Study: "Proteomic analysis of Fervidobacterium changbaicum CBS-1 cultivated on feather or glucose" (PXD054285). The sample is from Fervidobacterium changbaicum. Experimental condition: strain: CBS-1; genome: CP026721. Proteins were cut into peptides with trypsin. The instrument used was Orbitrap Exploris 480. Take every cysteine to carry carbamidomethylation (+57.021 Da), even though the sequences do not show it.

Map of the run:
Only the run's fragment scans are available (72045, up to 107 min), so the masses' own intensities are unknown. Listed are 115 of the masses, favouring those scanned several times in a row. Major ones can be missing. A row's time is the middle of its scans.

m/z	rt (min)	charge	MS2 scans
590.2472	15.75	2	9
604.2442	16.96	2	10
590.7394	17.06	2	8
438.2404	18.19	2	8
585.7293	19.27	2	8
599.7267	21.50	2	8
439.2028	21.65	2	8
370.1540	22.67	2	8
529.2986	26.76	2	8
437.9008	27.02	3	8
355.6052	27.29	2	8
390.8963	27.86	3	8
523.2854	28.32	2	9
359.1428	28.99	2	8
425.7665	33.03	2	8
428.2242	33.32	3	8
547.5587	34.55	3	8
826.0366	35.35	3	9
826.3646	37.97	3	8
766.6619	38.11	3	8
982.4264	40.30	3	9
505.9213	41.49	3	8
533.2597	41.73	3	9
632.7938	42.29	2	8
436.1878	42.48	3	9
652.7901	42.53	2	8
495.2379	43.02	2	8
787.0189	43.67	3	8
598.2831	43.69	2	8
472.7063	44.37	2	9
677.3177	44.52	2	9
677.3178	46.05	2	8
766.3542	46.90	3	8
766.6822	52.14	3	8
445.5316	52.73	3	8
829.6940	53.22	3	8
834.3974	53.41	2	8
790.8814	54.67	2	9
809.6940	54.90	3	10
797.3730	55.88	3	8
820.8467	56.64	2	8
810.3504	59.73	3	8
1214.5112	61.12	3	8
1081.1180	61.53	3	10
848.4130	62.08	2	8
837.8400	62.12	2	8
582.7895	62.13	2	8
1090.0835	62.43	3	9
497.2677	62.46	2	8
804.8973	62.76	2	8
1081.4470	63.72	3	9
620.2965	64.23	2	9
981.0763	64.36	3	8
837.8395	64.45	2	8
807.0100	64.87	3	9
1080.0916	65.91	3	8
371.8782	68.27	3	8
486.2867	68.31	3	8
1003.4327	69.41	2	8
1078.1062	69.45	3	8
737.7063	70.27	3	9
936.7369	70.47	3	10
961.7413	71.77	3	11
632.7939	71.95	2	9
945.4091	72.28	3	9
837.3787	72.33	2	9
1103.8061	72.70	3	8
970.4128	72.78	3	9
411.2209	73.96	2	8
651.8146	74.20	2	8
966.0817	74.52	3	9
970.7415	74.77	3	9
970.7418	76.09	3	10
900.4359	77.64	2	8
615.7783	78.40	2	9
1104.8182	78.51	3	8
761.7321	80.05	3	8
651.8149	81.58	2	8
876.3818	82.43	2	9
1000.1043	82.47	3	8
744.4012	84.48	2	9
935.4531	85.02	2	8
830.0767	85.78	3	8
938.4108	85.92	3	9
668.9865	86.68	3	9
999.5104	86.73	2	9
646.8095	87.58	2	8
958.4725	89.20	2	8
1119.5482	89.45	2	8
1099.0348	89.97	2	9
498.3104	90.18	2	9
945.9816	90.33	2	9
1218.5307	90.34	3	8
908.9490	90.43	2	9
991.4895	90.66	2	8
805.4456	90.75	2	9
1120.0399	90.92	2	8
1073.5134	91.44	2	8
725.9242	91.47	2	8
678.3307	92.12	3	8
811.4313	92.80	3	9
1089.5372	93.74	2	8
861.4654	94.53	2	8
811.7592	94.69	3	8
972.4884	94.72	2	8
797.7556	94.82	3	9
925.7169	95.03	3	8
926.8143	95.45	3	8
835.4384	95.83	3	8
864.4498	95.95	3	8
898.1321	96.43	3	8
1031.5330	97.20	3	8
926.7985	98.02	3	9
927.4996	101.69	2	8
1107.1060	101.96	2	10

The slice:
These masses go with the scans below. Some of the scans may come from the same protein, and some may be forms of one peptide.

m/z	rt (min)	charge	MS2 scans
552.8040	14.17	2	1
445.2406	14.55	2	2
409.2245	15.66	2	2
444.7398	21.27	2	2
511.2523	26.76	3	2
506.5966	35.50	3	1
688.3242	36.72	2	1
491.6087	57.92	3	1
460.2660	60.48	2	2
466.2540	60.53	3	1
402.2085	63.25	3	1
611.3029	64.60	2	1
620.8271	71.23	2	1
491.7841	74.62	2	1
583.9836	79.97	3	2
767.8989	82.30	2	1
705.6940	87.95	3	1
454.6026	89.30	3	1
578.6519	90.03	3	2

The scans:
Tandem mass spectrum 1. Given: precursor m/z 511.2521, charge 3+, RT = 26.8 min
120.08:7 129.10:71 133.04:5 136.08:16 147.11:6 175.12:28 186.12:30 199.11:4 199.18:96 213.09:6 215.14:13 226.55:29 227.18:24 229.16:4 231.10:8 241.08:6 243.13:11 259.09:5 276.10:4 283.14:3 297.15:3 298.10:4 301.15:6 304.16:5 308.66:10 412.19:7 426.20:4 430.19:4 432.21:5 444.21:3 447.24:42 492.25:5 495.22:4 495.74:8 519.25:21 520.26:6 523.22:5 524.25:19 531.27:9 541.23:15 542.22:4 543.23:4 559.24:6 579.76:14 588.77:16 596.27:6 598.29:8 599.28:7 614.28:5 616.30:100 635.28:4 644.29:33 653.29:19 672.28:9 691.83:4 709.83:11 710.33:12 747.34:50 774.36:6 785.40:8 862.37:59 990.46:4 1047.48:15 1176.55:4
Interpretation: LLEEGKDMPSQER [99%]
Annotation: y1 (175.12); internal GK (186.12); a2 (199.18); internal LE-CO (215.14); b2 (227.18); internal EE-CO (231.10); internal EE-H2O (241.08); internal LE (243.13); internal EE (259.09); internal GKD (301.15); y2 (304.16); y5 2+ (308.66); internal EGKD (430.19); y8 2+ (495.74); y4 (519.25); y9 2+ (524.25); y10-H2O 2+ (579.76); y10 2+ (588.77); y5-H2O (598.29); y5-NH3 (599.28); y5 (616.30); y11-H2O 2+ (644.29); y11 2+ (653.29); y12 2+ (709.83); y12 2+ 13C (710.33); y6 (747.34); b7 (785.40); y7 (862.37); y8 (990.46); y9 (1047.48)

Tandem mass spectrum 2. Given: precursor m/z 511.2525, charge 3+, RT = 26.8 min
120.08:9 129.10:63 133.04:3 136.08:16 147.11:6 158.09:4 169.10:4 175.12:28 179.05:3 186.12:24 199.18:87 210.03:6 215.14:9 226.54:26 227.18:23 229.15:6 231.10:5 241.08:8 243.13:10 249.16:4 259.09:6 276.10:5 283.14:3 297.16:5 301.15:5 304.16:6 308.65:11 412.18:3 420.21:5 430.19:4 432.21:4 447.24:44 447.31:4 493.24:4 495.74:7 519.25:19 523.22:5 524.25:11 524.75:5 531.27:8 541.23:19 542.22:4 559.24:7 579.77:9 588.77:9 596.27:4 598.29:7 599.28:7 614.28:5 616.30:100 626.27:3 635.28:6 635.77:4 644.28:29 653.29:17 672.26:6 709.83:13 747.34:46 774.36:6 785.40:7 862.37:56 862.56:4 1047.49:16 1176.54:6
The same precursor as scan 1 and at about the same time. Recurring here: that scan's y6, y7, y8 2+, y9, y9 2+, y10 2+, y11 2+ and y12 2+.
Interpretation: LLEEGKDMPSQER [99%]
Annotation: y1-NH3 (158.09); y1 (175.12); internal GK (186.12); a2 (199.18); internal LE-CO (215.14); b2 (227.18); internal EE-CO (231.10); internal EE-H2O (241.08); internal LE (243.13); internal EE (259.09); internal GKD (301.15); y2 (304.16); y5 2+ (308.65); internal EGKD (430.19); y8 2+ (495.74); y4 (519.25); y9 2+ (524.25); y10-H2O 2+ (579.77); y10 2+ (588.77); y5-H2O (598.29); y5-NH3 (599.28); y5 (616.30); y11-H2O 2+ (644.28); y11 2+ (653.29); y12 2+ (709.83); y6 (747.34); b7 (785.40); y7 (862.37); y9 (1047.49); y10 (1176.54)

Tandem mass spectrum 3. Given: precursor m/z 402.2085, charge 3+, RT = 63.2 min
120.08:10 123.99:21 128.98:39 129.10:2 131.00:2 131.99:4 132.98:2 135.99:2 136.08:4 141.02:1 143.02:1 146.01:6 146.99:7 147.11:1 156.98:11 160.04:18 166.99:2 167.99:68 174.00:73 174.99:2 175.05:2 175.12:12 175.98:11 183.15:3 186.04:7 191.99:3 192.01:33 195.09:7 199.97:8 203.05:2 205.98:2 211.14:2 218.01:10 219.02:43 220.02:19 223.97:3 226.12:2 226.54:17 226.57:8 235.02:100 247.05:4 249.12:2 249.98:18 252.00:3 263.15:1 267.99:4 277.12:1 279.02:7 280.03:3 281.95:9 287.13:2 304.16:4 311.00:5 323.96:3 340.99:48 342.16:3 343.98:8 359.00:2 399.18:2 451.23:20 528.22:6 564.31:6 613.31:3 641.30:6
Interpretation: GHFGELLFER [90%]
Annotation: imm F (120.08); y1 (175.12); b2 (195.09); y3 2+ (226.12); y2-NH3 (287.13); y2 (304.16); b3 (342.16); b4 (399.18); y3 (451.23); b5 (528.22); y4 (564.31); a6 (613.31); b6 (641.30)

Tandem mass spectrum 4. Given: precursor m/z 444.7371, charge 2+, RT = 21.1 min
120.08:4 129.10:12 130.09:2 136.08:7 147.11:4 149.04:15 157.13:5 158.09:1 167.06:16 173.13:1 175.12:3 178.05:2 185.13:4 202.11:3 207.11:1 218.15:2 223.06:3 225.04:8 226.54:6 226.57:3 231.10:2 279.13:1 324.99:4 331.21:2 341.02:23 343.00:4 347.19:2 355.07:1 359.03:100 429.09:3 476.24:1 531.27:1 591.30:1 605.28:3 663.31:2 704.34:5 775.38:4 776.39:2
Interpretation: LAVEEAEK [90%]
Annotation: y1-H2O (129.10); y1-NH3 (130.09); y1 (147.11); a2 (157.13); b2 (185.13); y3 (347.19); y4 (476.24); y5 (605.28); y6 (704.34); y7 (775.38)

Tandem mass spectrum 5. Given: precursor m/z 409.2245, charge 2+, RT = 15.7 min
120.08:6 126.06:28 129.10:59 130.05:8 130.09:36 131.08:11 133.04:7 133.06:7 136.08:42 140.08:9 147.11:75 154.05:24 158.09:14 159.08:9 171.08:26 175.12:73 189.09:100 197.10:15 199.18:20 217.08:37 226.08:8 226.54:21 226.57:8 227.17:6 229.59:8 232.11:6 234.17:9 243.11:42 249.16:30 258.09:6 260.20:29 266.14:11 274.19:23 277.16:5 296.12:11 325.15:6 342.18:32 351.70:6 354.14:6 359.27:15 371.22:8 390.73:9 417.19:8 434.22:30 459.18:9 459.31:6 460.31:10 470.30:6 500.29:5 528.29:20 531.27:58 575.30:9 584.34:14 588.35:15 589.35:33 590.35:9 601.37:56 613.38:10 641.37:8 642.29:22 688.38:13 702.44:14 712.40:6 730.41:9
Interpretation: SENQVIK [98%]
Annotation: y1-H2O (129.10); y1-NH3 (130.09); y1 (147.11); a2 (189.09); b2 (217.08); y2 (260.20); internal NQV (342.18); y3 (359.27); b4 (459.18); y4-NH3 (470.30); y5-NH3 (584.34); y5 (601.37); y6-H2O (712.40); y6 (730.41)

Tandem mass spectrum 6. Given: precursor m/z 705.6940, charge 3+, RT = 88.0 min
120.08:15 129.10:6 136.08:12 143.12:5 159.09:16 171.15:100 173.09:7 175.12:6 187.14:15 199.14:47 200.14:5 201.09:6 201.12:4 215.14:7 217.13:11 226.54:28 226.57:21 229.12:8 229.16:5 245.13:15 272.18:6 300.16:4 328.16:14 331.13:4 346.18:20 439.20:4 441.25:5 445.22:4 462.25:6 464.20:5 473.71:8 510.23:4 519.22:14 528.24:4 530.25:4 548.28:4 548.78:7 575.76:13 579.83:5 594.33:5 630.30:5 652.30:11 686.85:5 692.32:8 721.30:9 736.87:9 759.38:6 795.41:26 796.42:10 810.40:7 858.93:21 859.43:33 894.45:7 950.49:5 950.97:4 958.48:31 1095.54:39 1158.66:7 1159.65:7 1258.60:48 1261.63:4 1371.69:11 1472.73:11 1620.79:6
Interpretation: VVEAPFTIYHYGYIWTR [99%]
Annotation: imm F (120.08); imm Y (136.08); imm W (159.09); a2 (171.15); internal EA-CO (173.09); y1 (175.12); internal TI-CO (187.14); b2 (199.14); internal EA (201.09); internal VE-CO (201.12); internal TI (215.14); internal PF-CO (217.13); internal VE (229.12); internal PF (245.13); internal VEA (300.16); internal PFT (346.18); y3-NH3 (445.22); y3 (462.25); y8 2+ (548.28); y11 2+ (736.87); internal PFTIYH (759.38); y6 (795.41); y12 2+ (810.40); y13 2+ (858.93); y13 2+ 13C (859.43); y14 2+ (894.45); y7 (958.48); y8 (1095.54); y9 (1258.60); y10 (1371.69); y11 (1472.73)

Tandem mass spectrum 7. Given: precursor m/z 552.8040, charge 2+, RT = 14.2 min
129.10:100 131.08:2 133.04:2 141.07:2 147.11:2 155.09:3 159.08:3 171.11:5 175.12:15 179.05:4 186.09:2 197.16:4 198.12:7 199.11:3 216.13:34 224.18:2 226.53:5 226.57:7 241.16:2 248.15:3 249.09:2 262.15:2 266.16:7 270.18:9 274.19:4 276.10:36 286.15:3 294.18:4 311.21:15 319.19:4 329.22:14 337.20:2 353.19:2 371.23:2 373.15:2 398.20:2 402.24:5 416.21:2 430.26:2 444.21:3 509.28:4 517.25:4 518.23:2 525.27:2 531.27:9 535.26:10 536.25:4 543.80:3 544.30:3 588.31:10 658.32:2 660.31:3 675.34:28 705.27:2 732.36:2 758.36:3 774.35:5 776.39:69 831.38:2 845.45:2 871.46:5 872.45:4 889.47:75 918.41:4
Interpretation: SKLTSGEVQR [99%]
Annotation: y1 (175.12); b2-H2O (198.12); b2-NH3 (199.11); b2 (216.13); y2-NH3 (286.15); b3-H2O (311.21); b3 (329.22); y3 (402.24); b4 (430.26); y9 2+ (509.28); prec-H2O 2+ (543.80); prec-H2O 2+ 13C (544.30); y5 (588.31); y6-NH3 (658.32); y6 (675.34); y7 (776.39); y8-H2O (871.46); y8-NH3 (872.45); y8 (889.47)

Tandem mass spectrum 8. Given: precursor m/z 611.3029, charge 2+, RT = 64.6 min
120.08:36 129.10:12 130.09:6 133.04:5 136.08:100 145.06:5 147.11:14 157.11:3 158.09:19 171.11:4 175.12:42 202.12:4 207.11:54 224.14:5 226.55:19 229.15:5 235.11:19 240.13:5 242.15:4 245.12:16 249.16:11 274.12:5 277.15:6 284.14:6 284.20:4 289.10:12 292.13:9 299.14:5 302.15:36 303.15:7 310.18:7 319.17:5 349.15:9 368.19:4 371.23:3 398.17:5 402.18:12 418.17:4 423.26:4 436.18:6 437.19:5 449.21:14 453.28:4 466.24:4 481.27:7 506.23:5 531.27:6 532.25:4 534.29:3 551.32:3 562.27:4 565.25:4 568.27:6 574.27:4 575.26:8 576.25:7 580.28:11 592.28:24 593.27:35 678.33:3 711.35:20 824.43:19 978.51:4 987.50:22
Interpretation: AYYLCQLYK [99%]
Annotation: y1-H2O (129.10); y1-NH3 (130.09); imm C(cam) (133.04); imm Y (136.08); y1 (147.11); a2 (207.11); b2 (235.11); y2 (310.18); b3 (398.17); internal LCQ (402.18); y3 (423.26); internal YLC (437.19); y4-NH3 (534.29); y4 (551.32); internal YLCQ (565.25); y5 (711.35); y6 (824.43); y7 (987.50)

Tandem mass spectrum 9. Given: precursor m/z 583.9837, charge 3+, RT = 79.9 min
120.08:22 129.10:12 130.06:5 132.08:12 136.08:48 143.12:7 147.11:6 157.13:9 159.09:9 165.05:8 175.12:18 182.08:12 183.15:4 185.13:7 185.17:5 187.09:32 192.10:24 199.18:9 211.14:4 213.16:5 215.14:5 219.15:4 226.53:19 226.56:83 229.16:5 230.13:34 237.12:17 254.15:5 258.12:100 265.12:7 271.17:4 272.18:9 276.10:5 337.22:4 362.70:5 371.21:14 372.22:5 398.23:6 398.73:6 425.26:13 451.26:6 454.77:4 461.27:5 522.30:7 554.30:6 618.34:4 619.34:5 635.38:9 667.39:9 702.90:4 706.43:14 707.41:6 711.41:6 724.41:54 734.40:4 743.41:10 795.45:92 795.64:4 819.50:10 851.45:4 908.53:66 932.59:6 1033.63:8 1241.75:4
Interpretation: YTPM[+15.9949]AHTLLALAYLR [99%]
Annotation: imm Y (136.08); y1 (175.12); a2 (237.12); b2 (265.12); y2-NH3 (271.17); y3 (451.26); y4 (522.30); y5 (635.38); y6 (706.43); y13-CH4SO 2+ (711.41); y13-H2O 2+ (734.40); y13 2+ (743.41); y7 (819.50); y8 (932.59); y9 (1033.63); y11 (1241.75)

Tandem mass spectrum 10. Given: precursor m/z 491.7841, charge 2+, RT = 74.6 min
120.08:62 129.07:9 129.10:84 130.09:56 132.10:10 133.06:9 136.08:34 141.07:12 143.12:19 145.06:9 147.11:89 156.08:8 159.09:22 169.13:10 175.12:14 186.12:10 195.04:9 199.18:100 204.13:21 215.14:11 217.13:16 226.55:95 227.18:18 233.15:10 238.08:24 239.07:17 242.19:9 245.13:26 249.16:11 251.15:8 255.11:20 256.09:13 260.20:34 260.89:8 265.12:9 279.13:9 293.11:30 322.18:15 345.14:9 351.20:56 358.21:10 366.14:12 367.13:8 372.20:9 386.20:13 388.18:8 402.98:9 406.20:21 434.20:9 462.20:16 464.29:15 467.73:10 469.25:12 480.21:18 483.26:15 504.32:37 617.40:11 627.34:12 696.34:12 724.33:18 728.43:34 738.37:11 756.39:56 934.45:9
Interpretation: LIEYIFGK [99%]
Annotation: imm F (120.08); y1-H2O (129.10); y1-NH3 (130.09); imm Y (136.08); y1 (147.11); y2-H2O (186.12); a2 (199.18); y2 (204.13); b2 (227.18); y3 (351.20); internal IEY (406.20); y4 (464.29); y6 (756.39)

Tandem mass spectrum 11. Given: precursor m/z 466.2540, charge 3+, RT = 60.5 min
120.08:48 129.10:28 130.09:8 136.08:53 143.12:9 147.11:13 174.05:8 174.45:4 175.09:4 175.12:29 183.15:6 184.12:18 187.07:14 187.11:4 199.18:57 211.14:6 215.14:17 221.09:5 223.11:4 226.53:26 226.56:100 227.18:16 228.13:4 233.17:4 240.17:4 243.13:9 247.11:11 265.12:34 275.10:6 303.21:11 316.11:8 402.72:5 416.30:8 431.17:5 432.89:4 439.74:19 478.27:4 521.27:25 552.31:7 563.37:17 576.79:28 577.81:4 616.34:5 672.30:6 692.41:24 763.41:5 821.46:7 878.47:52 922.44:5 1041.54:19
Interpretation: IIEYGEEFLKR [99%]
Annotation: imm F (120.08); imm Y (136.08); y1 (175.12); internal GE (187.07); a2 (199.18); internal IE-CO (215.14); internal YG (221.09); b2 (227.18); internal IE (243.13); y2 (303.21); internal GEE (316.11); y6-NH3 2+ (402.72); y3 (416.30); y7 2+ (439.74); y8 2+ (521.27); y4 (563.37); y9-H2O 2+ (576.79); y5 (692.41); y6 (821.46); y7 (878.47); y8 (1041.54)

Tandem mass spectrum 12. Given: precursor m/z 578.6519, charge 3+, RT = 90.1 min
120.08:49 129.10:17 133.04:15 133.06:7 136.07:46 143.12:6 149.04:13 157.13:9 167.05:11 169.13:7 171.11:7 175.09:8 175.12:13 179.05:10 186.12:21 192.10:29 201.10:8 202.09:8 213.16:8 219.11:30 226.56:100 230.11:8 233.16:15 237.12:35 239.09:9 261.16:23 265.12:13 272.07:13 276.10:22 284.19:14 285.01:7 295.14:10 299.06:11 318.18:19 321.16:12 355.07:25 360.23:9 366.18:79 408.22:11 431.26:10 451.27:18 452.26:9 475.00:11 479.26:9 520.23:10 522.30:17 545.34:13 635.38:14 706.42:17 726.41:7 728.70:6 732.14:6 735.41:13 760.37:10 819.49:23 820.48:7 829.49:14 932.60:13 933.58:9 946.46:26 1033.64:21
Compared with scan 9, the neutral mass is about 16.00 Da lighter. The peaks in common include scan 9's y1, y3, y4, y5, y6, y7, y8 and y9. Shifted by that mass, divided by the ion's charge: scan 9's y13 2+ to 735.41.
Interpretation: YTPMAHTLLALAYLR [99%]
Annotation: imm Y (136.07); y1 (175.12); a2 (237.12); b2 (265.12); y3 (451.27); y4 (522.30); y5 (635.38); y6 (706.42); y13-H2O 2+ (726.41); y13 2+ (735.41); y7 (819.49); y8 (932.60); y9 (1033.64)

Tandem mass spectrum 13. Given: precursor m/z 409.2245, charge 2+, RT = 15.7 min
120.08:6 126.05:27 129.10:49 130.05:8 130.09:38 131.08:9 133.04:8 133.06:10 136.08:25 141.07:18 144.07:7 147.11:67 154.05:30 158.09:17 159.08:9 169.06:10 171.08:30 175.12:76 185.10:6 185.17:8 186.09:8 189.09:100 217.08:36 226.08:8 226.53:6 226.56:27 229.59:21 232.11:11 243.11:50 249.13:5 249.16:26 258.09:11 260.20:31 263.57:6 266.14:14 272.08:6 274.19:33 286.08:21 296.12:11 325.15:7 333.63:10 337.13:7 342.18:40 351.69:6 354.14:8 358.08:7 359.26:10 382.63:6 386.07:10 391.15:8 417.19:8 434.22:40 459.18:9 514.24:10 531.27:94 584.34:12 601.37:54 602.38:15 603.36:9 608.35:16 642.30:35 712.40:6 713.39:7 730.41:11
Same precursor as scan 5 and at about the same time. The peaks in common include scan 5's b2, b4, y1, y2, y3, y5 and y6.
Interpretation: SENQVIK [95%]
Annotation: y1-H2O (129.10); y1-NH3 (130.09); y1 (147.11); a2 (189.09); b2 (217.08); y2 (260.20); internal NQV (342.18); y3 (359.26); b4 (459.18); y5-NH3 (584.34); y5 (601.37); y6-H2O (712.40); y6-NH3 (713.39); y6 (730.41)

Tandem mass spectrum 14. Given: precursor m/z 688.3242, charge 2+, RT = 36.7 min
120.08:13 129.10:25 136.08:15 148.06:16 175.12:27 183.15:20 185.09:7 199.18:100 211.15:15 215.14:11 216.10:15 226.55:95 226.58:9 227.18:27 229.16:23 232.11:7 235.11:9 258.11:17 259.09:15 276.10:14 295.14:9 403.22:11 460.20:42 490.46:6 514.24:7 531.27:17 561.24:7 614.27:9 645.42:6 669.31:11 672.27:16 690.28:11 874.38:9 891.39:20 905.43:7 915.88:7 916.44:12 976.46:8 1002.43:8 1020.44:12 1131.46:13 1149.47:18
Against scan 1, the neutral mass is about 156.10 Da lighter. Shared peaks include scan 1's b2. Shifted by that mass: scan 1's y2 to 148.06 (y1 here), y5 to 460.20 (y4 here), y9 to 891.39 (y8 here).
Interpretation: LLEEGKDMPSQE [90%]
Annotation: y1 (148.06); internal PS (185.09); a2 (199.18); internal SQ (216.10); b2 (227.18); y2-H2O (258.11); y2-NH3 (259.09); y4 (460.20); y8 (891.39); b8 (916.44); y9-H2O (1002.43); y9 (1020.44); y10-H2O (1131.46); y10 (1149.47)

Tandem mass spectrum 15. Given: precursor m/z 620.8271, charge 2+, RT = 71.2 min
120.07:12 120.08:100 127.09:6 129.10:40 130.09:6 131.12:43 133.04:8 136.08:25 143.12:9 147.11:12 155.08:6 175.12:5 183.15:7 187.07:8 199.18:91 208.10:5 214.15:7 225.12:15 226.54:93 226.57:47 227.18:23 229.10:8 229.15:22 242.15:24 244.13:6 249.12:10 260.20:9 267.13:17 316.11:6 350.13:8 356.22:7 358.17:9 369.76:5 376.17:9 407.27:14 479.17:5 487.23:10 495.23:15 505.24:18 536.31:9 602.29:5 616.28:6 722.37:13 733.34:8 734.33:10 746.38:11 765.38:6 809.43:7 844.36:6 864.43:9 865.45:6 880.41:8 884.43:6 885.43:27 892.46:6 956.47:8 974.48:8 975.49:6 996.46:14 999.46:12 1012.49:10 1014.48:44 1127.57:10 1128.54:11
Compared with scan 11, the neutral mass is about 156.10 Da lighter. Recurring here: scan 11's b2. Moved by the same mass: scan 11's y2 to 147.11 (y1 here), y3 to 260.20 (y2 here), y4 to 407.27 (y3 here), y5 to 536.31 (y4 here), y7 to 722.37 (y6 here).
Interpretation: IIEYGEEFLK [99%]
Annotation: imm F (120.08); y1-H2O (129.10); y1-NH3 (130.09); imm Y (136.08); y1 (147.11); a2 (199.18); b2 (227.18); y2 (260.20); internal GEE (316.11); internal EYG (350.13); b3 (356.22); y3 (407.27); internal EYGE (479.17); y4 (536.31); y6 (722.37); y7 (885.43); y8-H2O (996.46); y8 (1014.48); y9 (1127.57)

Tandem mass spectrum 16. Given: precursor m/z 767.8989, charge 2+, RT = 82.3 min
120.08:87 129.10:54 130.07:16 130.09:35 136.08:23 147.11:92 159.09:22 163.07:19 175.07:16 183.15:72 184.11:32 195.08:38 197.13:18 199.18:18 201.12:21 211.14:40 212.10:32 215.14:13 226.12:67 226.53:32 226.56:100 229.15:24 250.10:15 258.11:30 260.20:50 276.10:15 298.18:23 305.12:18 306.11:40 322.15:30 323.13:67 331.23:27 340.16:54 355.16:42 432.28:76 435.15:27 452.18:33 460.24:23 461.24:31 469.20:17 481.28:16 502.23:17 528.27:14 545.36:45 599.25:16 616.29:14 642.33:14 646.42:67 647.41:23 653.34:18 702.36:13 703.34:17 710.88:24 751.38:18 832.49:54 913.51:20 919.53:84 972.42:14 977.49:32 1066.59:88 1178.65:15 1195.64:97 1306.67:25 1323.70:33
Interpretation: NPQEFSWTITAIK [99%]
Annotation: imm F (120.08); y1-H2O (129.10); y1-NH3 (130.09); y1 (147.11); imm W (159.09); a2 (184.11); b2-NH3 (195.08); internal TI-H2O (197.13); b2 (212.10); internal TI (215.14); internal PQ (226.12); internal QE (258.11); y2 (260.20); b3-H2O (322.15); b3-NH3 (323.13); y3 (331.23); b3 (340.16); internal PQE (355.16); y4 (432.28); b4-NH3 (452.18); b4 (469.20); internal PQEF (502.23); y5 (545.36); b5-NH3 (599.25); y6 (646.42); y11-H2O 2+ (653.34); y12-NH3 2+ (702.36); y12 2+ (710.88); y7 (832.49); y8 (919.53); b8-H2O (972.42); y9 (1066.59); y10 (1195.64); y11-NH3 (1306.67); y11 (1323.70)

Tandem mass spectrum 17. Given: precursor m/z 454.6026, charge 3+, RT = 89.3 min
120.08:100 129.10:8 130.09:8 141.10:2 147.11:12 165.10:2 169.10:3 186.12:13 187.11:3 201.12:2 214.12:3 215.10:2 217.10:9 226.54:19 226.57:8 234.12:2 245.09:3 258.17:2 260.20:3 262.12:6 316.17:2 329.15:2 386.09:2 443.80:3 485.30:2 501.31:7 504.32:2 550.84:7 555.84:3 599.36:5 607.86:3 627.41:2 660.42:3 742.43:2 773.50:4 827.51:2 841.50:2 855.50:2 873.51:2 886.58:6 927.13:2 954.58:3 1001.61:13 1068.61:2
Interpretation: FNVDLLRPFLK [99%]
Annotation: imm F (120.08); y1-H2O (129.10); y1-NH3 (130.09); y1 (147.11); internal NV-CO (186.12); internal VD-CO (187.11); internal NV (214.12); internal VD (215.10); a2 (234.12); b2-NH3 (245.09); y2 (260.20); b2 (262.12); internal NVD (329.15); y7 2+ (443.80); y8 2+ (501.31); y4 (504.32); y9 2+ (550.84); y10-NH3 2+ (599.36); y10 2+ (607.86); y5 (660.42); y6 (773.50); y7 (886.58); y8 (1001.61)

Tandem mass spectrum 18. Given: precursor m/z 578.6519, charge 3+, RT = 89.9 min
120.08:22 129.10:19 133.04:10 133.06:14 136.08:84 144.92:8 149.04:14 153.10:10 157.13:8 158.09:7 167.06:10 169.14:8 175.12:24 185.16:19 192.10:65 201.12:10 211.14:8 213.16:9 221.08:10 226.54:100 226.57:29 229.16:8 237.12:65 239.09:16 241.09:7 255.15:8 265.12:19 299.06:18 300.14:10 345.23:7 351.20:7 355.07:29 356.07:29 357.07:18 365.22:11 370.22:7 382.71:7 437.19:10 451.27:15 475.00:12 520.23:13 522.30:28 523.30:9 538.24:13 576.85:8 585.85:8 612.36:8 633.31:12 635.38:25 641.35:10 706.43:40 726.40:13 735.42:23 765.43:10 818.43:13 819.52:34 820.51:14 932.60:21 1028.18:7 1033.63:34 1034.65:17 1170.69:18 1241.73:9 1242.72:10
Same precursor as scan 12 and at about the same time. Shared peaks include that scan's y1, y3, y4, y5, y6, y8, y9 and y13 2+.
Interpretation: YTPMAHTLLALAYLR [99%]
Annotation: imm Y (136.08); y1-NH3 (158.09); y1 (175.12); a2 (237.12); b2 (265.12); internal PMA (300.14); internal PMAH (437.19); y3 (451.27); y4 (522.30); internal PMAHT (538.24); y10-H2O 2+ (576.85); y10 2+ (585.85); y11-H2O 2+ (612.36); y5 (635.38); y6 (706.43); y13-H2O 2+ (726.40); y13 2+ (735.42); y7 (819.52); y8 (932.60); y9 (1033.63); y10 (1170.69); y11 (1241.73)

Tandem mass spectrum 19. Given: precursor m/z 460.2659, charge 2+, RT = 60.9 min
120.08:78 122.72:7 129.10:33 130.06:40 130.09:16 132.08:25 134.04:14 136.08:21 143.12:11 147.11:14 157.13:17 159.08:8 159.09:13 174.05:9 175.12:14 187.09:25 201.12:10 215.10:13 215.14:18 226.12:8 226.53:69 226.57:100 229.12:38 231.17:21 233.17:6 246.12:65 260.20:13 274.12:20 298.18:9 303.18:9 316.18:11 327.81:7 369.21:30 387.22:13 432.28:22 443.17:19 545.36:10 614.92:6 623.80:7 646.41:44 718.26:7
Compared with scan 16, this peptide measures about 615.27 Da lighter. Recurring here: that scan's y1, y2, y4, y5 and y6.
Interpretation: SWTITAIK [99%]
Annotation: y1-H2O (129.10); y1-NH3 (130.09); y1 (147.11); imm W (159.09); a2 (246.12); y2 (260.20); b2 (274.12); internal TIT-H2O (298.18); internal TIT (316.18); internal TITA (387.22); y4 (432.28); y5 (545.36); y6 (646.41)

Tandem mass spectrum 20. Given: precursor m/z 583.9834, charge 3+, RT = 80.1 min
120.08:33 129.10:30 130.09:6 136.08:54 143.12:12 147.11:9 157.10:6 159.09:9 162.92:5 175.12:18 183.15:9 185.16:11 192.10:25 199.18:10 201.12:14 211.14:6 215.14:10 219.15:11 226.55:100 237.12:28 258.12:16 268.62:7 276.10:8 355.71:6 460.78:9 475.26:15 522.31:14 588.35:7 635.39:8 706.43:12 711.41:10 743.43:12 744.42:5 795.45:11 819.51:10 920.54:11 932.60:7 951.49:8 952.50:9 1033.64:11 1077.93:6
The same precursor as scan 9 and at about the same time. Shared peaks include scan 9's y1, y4, y5, y6, y7, y8, y9 and y13 2+.
Interpretation: YTPM[+15.9949]AHTLLALAYLR [99%]
Annotation: imm Y (136.08); y1 (175.12); a2 (237.12); y4 (522.31); y5 (635.39); y6 (706.43); y13 2+ (743.43); y7 (819.51); y8 (932.60); y9 (1033.64)

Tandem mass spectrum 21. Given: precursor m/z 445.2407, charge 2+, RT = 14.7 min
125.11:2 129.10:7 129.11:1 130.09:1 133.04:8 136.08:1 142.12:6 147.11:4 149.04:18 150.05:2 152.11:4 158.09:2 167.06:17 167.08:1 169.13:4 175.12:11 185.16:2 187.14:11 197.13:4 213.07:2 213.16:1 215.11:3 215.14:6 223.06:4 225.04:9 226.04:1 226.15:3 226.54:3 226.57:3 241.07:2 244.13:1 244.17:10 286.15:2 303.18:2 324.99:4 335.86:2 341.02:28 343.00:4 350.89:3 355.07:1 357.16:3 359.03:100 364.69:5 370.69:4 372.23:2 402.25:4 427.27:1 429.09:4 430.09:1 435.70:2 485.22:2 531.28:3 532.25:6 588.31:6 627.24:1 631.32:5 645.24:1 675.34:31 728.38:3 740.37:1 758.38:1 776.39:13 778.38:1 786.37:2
Relative to scan 7, this peptide measures about 215.13 Da lighter. Shared peaks include scan 7's y1, y3, y5, y6 and y7. Moved by the same mass: that scan's b4 to 215.14 (b2 here).
Interpretation: LTSGEVQR [99%]
Annotation: imm R (129.11); y1-NH3 (158.09); y1 (175.12); a2 (187.14); b2-H2O (197.13); b2 (215.14); y2-NH3 (286.15); y2 (303.18); y3 (402.25); y4 (531.28); y5 (588.31); y6 (675.34); y7-H2O (758.38); y7 (776.39)
Probable co-eluting peptide: CPVCGAPK [z=2] - y1 (147.11); y2 (244.17); b3 (357.16); y4 (372.23); y5 (532.25); y6 (631.32); b6 (645.24); y7 (728.38)

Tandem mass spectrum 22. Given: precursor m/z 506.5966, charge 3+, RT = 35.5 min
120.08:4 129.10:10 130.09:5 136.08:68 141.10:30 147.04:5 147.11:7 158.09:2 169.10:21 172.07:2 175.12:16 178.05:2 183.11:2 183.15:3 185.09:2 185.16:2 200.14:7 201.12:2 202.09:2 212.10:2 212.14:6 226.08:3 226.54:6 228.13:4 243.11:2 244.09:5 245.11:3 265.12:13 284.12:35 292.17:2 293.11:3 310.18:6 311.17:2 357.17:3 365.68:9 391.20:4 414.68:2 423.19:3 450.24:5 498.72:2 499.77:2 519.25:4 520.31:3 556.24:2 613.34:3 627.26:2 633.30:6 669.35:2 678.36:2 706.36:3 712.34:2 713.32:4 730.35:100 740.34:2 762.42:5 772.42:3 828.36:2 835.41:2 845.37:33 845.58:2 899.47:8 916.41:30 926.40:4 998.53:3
Interpretation: YENIVHNQPIYK [99%]
Annotation: y1-H2O (129.10); y1-NH3 (130.09); imm Y (136.08); y1 (147.11); a2 (265.12); y2-H2O (292.17); b2 (293.11); y2 (310.18); y7 2+ (450.24); y8 2+ (499.77); y4 (520.31); y10 2+ (613.34); y11-NH3 2+ (669.35); y6 (762.42); y7 (899.47); y8 (998.53)

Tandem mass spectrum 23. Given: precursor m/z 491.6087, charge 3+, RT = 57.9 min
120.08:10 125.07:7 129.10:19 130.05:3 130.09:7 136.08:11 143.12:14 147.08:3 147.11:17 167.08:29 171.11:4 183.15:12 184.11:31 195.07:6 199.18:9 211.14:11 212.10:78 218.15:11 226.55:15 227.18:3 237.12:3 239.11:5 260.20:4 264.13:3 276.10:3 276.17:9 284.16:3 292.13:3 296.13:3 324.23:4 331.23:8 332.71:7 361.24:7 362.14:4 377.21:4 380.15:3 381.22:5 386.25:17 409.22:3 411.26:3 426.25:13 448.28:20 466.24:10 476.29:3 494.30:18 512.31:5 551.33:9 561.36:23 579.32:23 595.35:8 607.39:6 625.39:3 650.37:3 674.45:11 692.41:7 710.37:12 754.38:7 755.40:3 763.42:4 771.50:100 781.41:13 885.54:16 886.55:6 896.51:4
Interpretation: GITHGLIADTYLAK [99%]
Annotation: y1-H2O (129.10); y1-NH3 (130.09); imm Y (136.08); a2 (143.12); y1 (147.11); b2 (171.11); y2 (218.15); internal THG (296.13); y3 (331.23); internal DTY-H2O (362.14); internal DTY (380.15); b4 (409.22); b5 (466.24); y4-H2O (476.29); y4 (494.30); a6 (551.33); b6 (579.32); y5 (595.35); b7 (692.41); y6 (710.37); y7 (781.41)

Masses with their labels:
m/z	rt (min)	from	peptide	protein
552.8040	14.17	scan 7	SKLTSGEVQR	Glycosyltransferase family 2 protein (A0ABX5QT46)
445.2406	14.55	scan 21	LTSGEVQR	Glycosyltransferase family 2 protein (A0ABX5QT46)
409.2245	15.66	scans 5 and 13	SENQVIK	Glycosyltransferase family 2 protein (A0ABX5QT46)
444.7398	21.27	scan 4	LAVEEAEK	Glycosyltransferase family 2 protein (A0ABX5QT46)
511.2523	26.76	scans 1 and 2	LLEEGKDMPSQER	Glycosyltransferase family 2 protein (A0ABX5QT46)
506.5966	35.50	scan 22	YENIVHNQPIYK	Glycosyltransferase family 2 protein (A0ABX5QT46)
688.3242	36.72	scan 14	LLEEGKDMPSQE	Glycosyltransferase family 2 protein (A0ABX5QT46)
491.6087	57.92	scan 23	GITHGLIADTYLAK	Glycosyltransferase family 2 protein (A0ABX5QT46)
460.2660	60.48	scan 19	SWTITAIK	Glycosyltransferase family 2 protein (A0ABX5QT46)
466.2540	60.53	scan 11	IIEYGEEFLKR	Glycosyltransferase family 2 protein (A0ABX5QT46)
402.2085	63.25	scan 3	GHFGELLFER	Glycosyltransferase family 2 protein (A0ABX5QT46)
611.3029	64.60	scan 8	AYYLCQLYK	Glycosyltransferase family 2 protein (A0ABX5QT46)
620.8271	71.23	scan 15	IIEYGEEFLK	Glycosyltransferase family 2 protein (A0ABX5QT46)
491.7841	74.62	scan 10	LIEYIFGK	Glycosyltransferase family 2 protein (A0ABX5QT46)
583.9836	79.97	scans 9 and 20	YTPM[+15.9949]AHTLLALAYLR	Glycosyltransferase family 2 protein (A0ABX5QT46)
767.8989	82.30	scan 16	NPQEFSWTITAIK	Glycosyltransferase family 2 protein (A0ABX5QT46)
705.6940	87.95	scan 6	VVEAPFTIYHYGYIWTR	Glycosyltransferase family 2 protein (A0ABX5QT46)
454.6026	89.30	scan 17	FNVDLLRPFLK	Glycosyltransferase family 2 protein (A0ABX5QT46)
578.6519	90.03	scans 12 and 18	YTPMAHTLLALAYLR	Glycosyltransferase family 2 protein (A0ABX5QT46)

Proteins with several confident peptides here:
- Scans 1, 2, 3, 4, 5, 6, 7, 8, 9, 10, 11, 12, 13, 14, 15, 16, 17, 18, 19, 20, 21, 22 and 23: 18 peptides of Glycosyltransferase family 2 protein (CBS1_06790, A0ABX5QT46). These scans cover residues 144-155, 158-174, 191-212, 286-293, 298-308, 315-342, 360-369, 423-443, 451-458 and 499-519 of its 878 residues.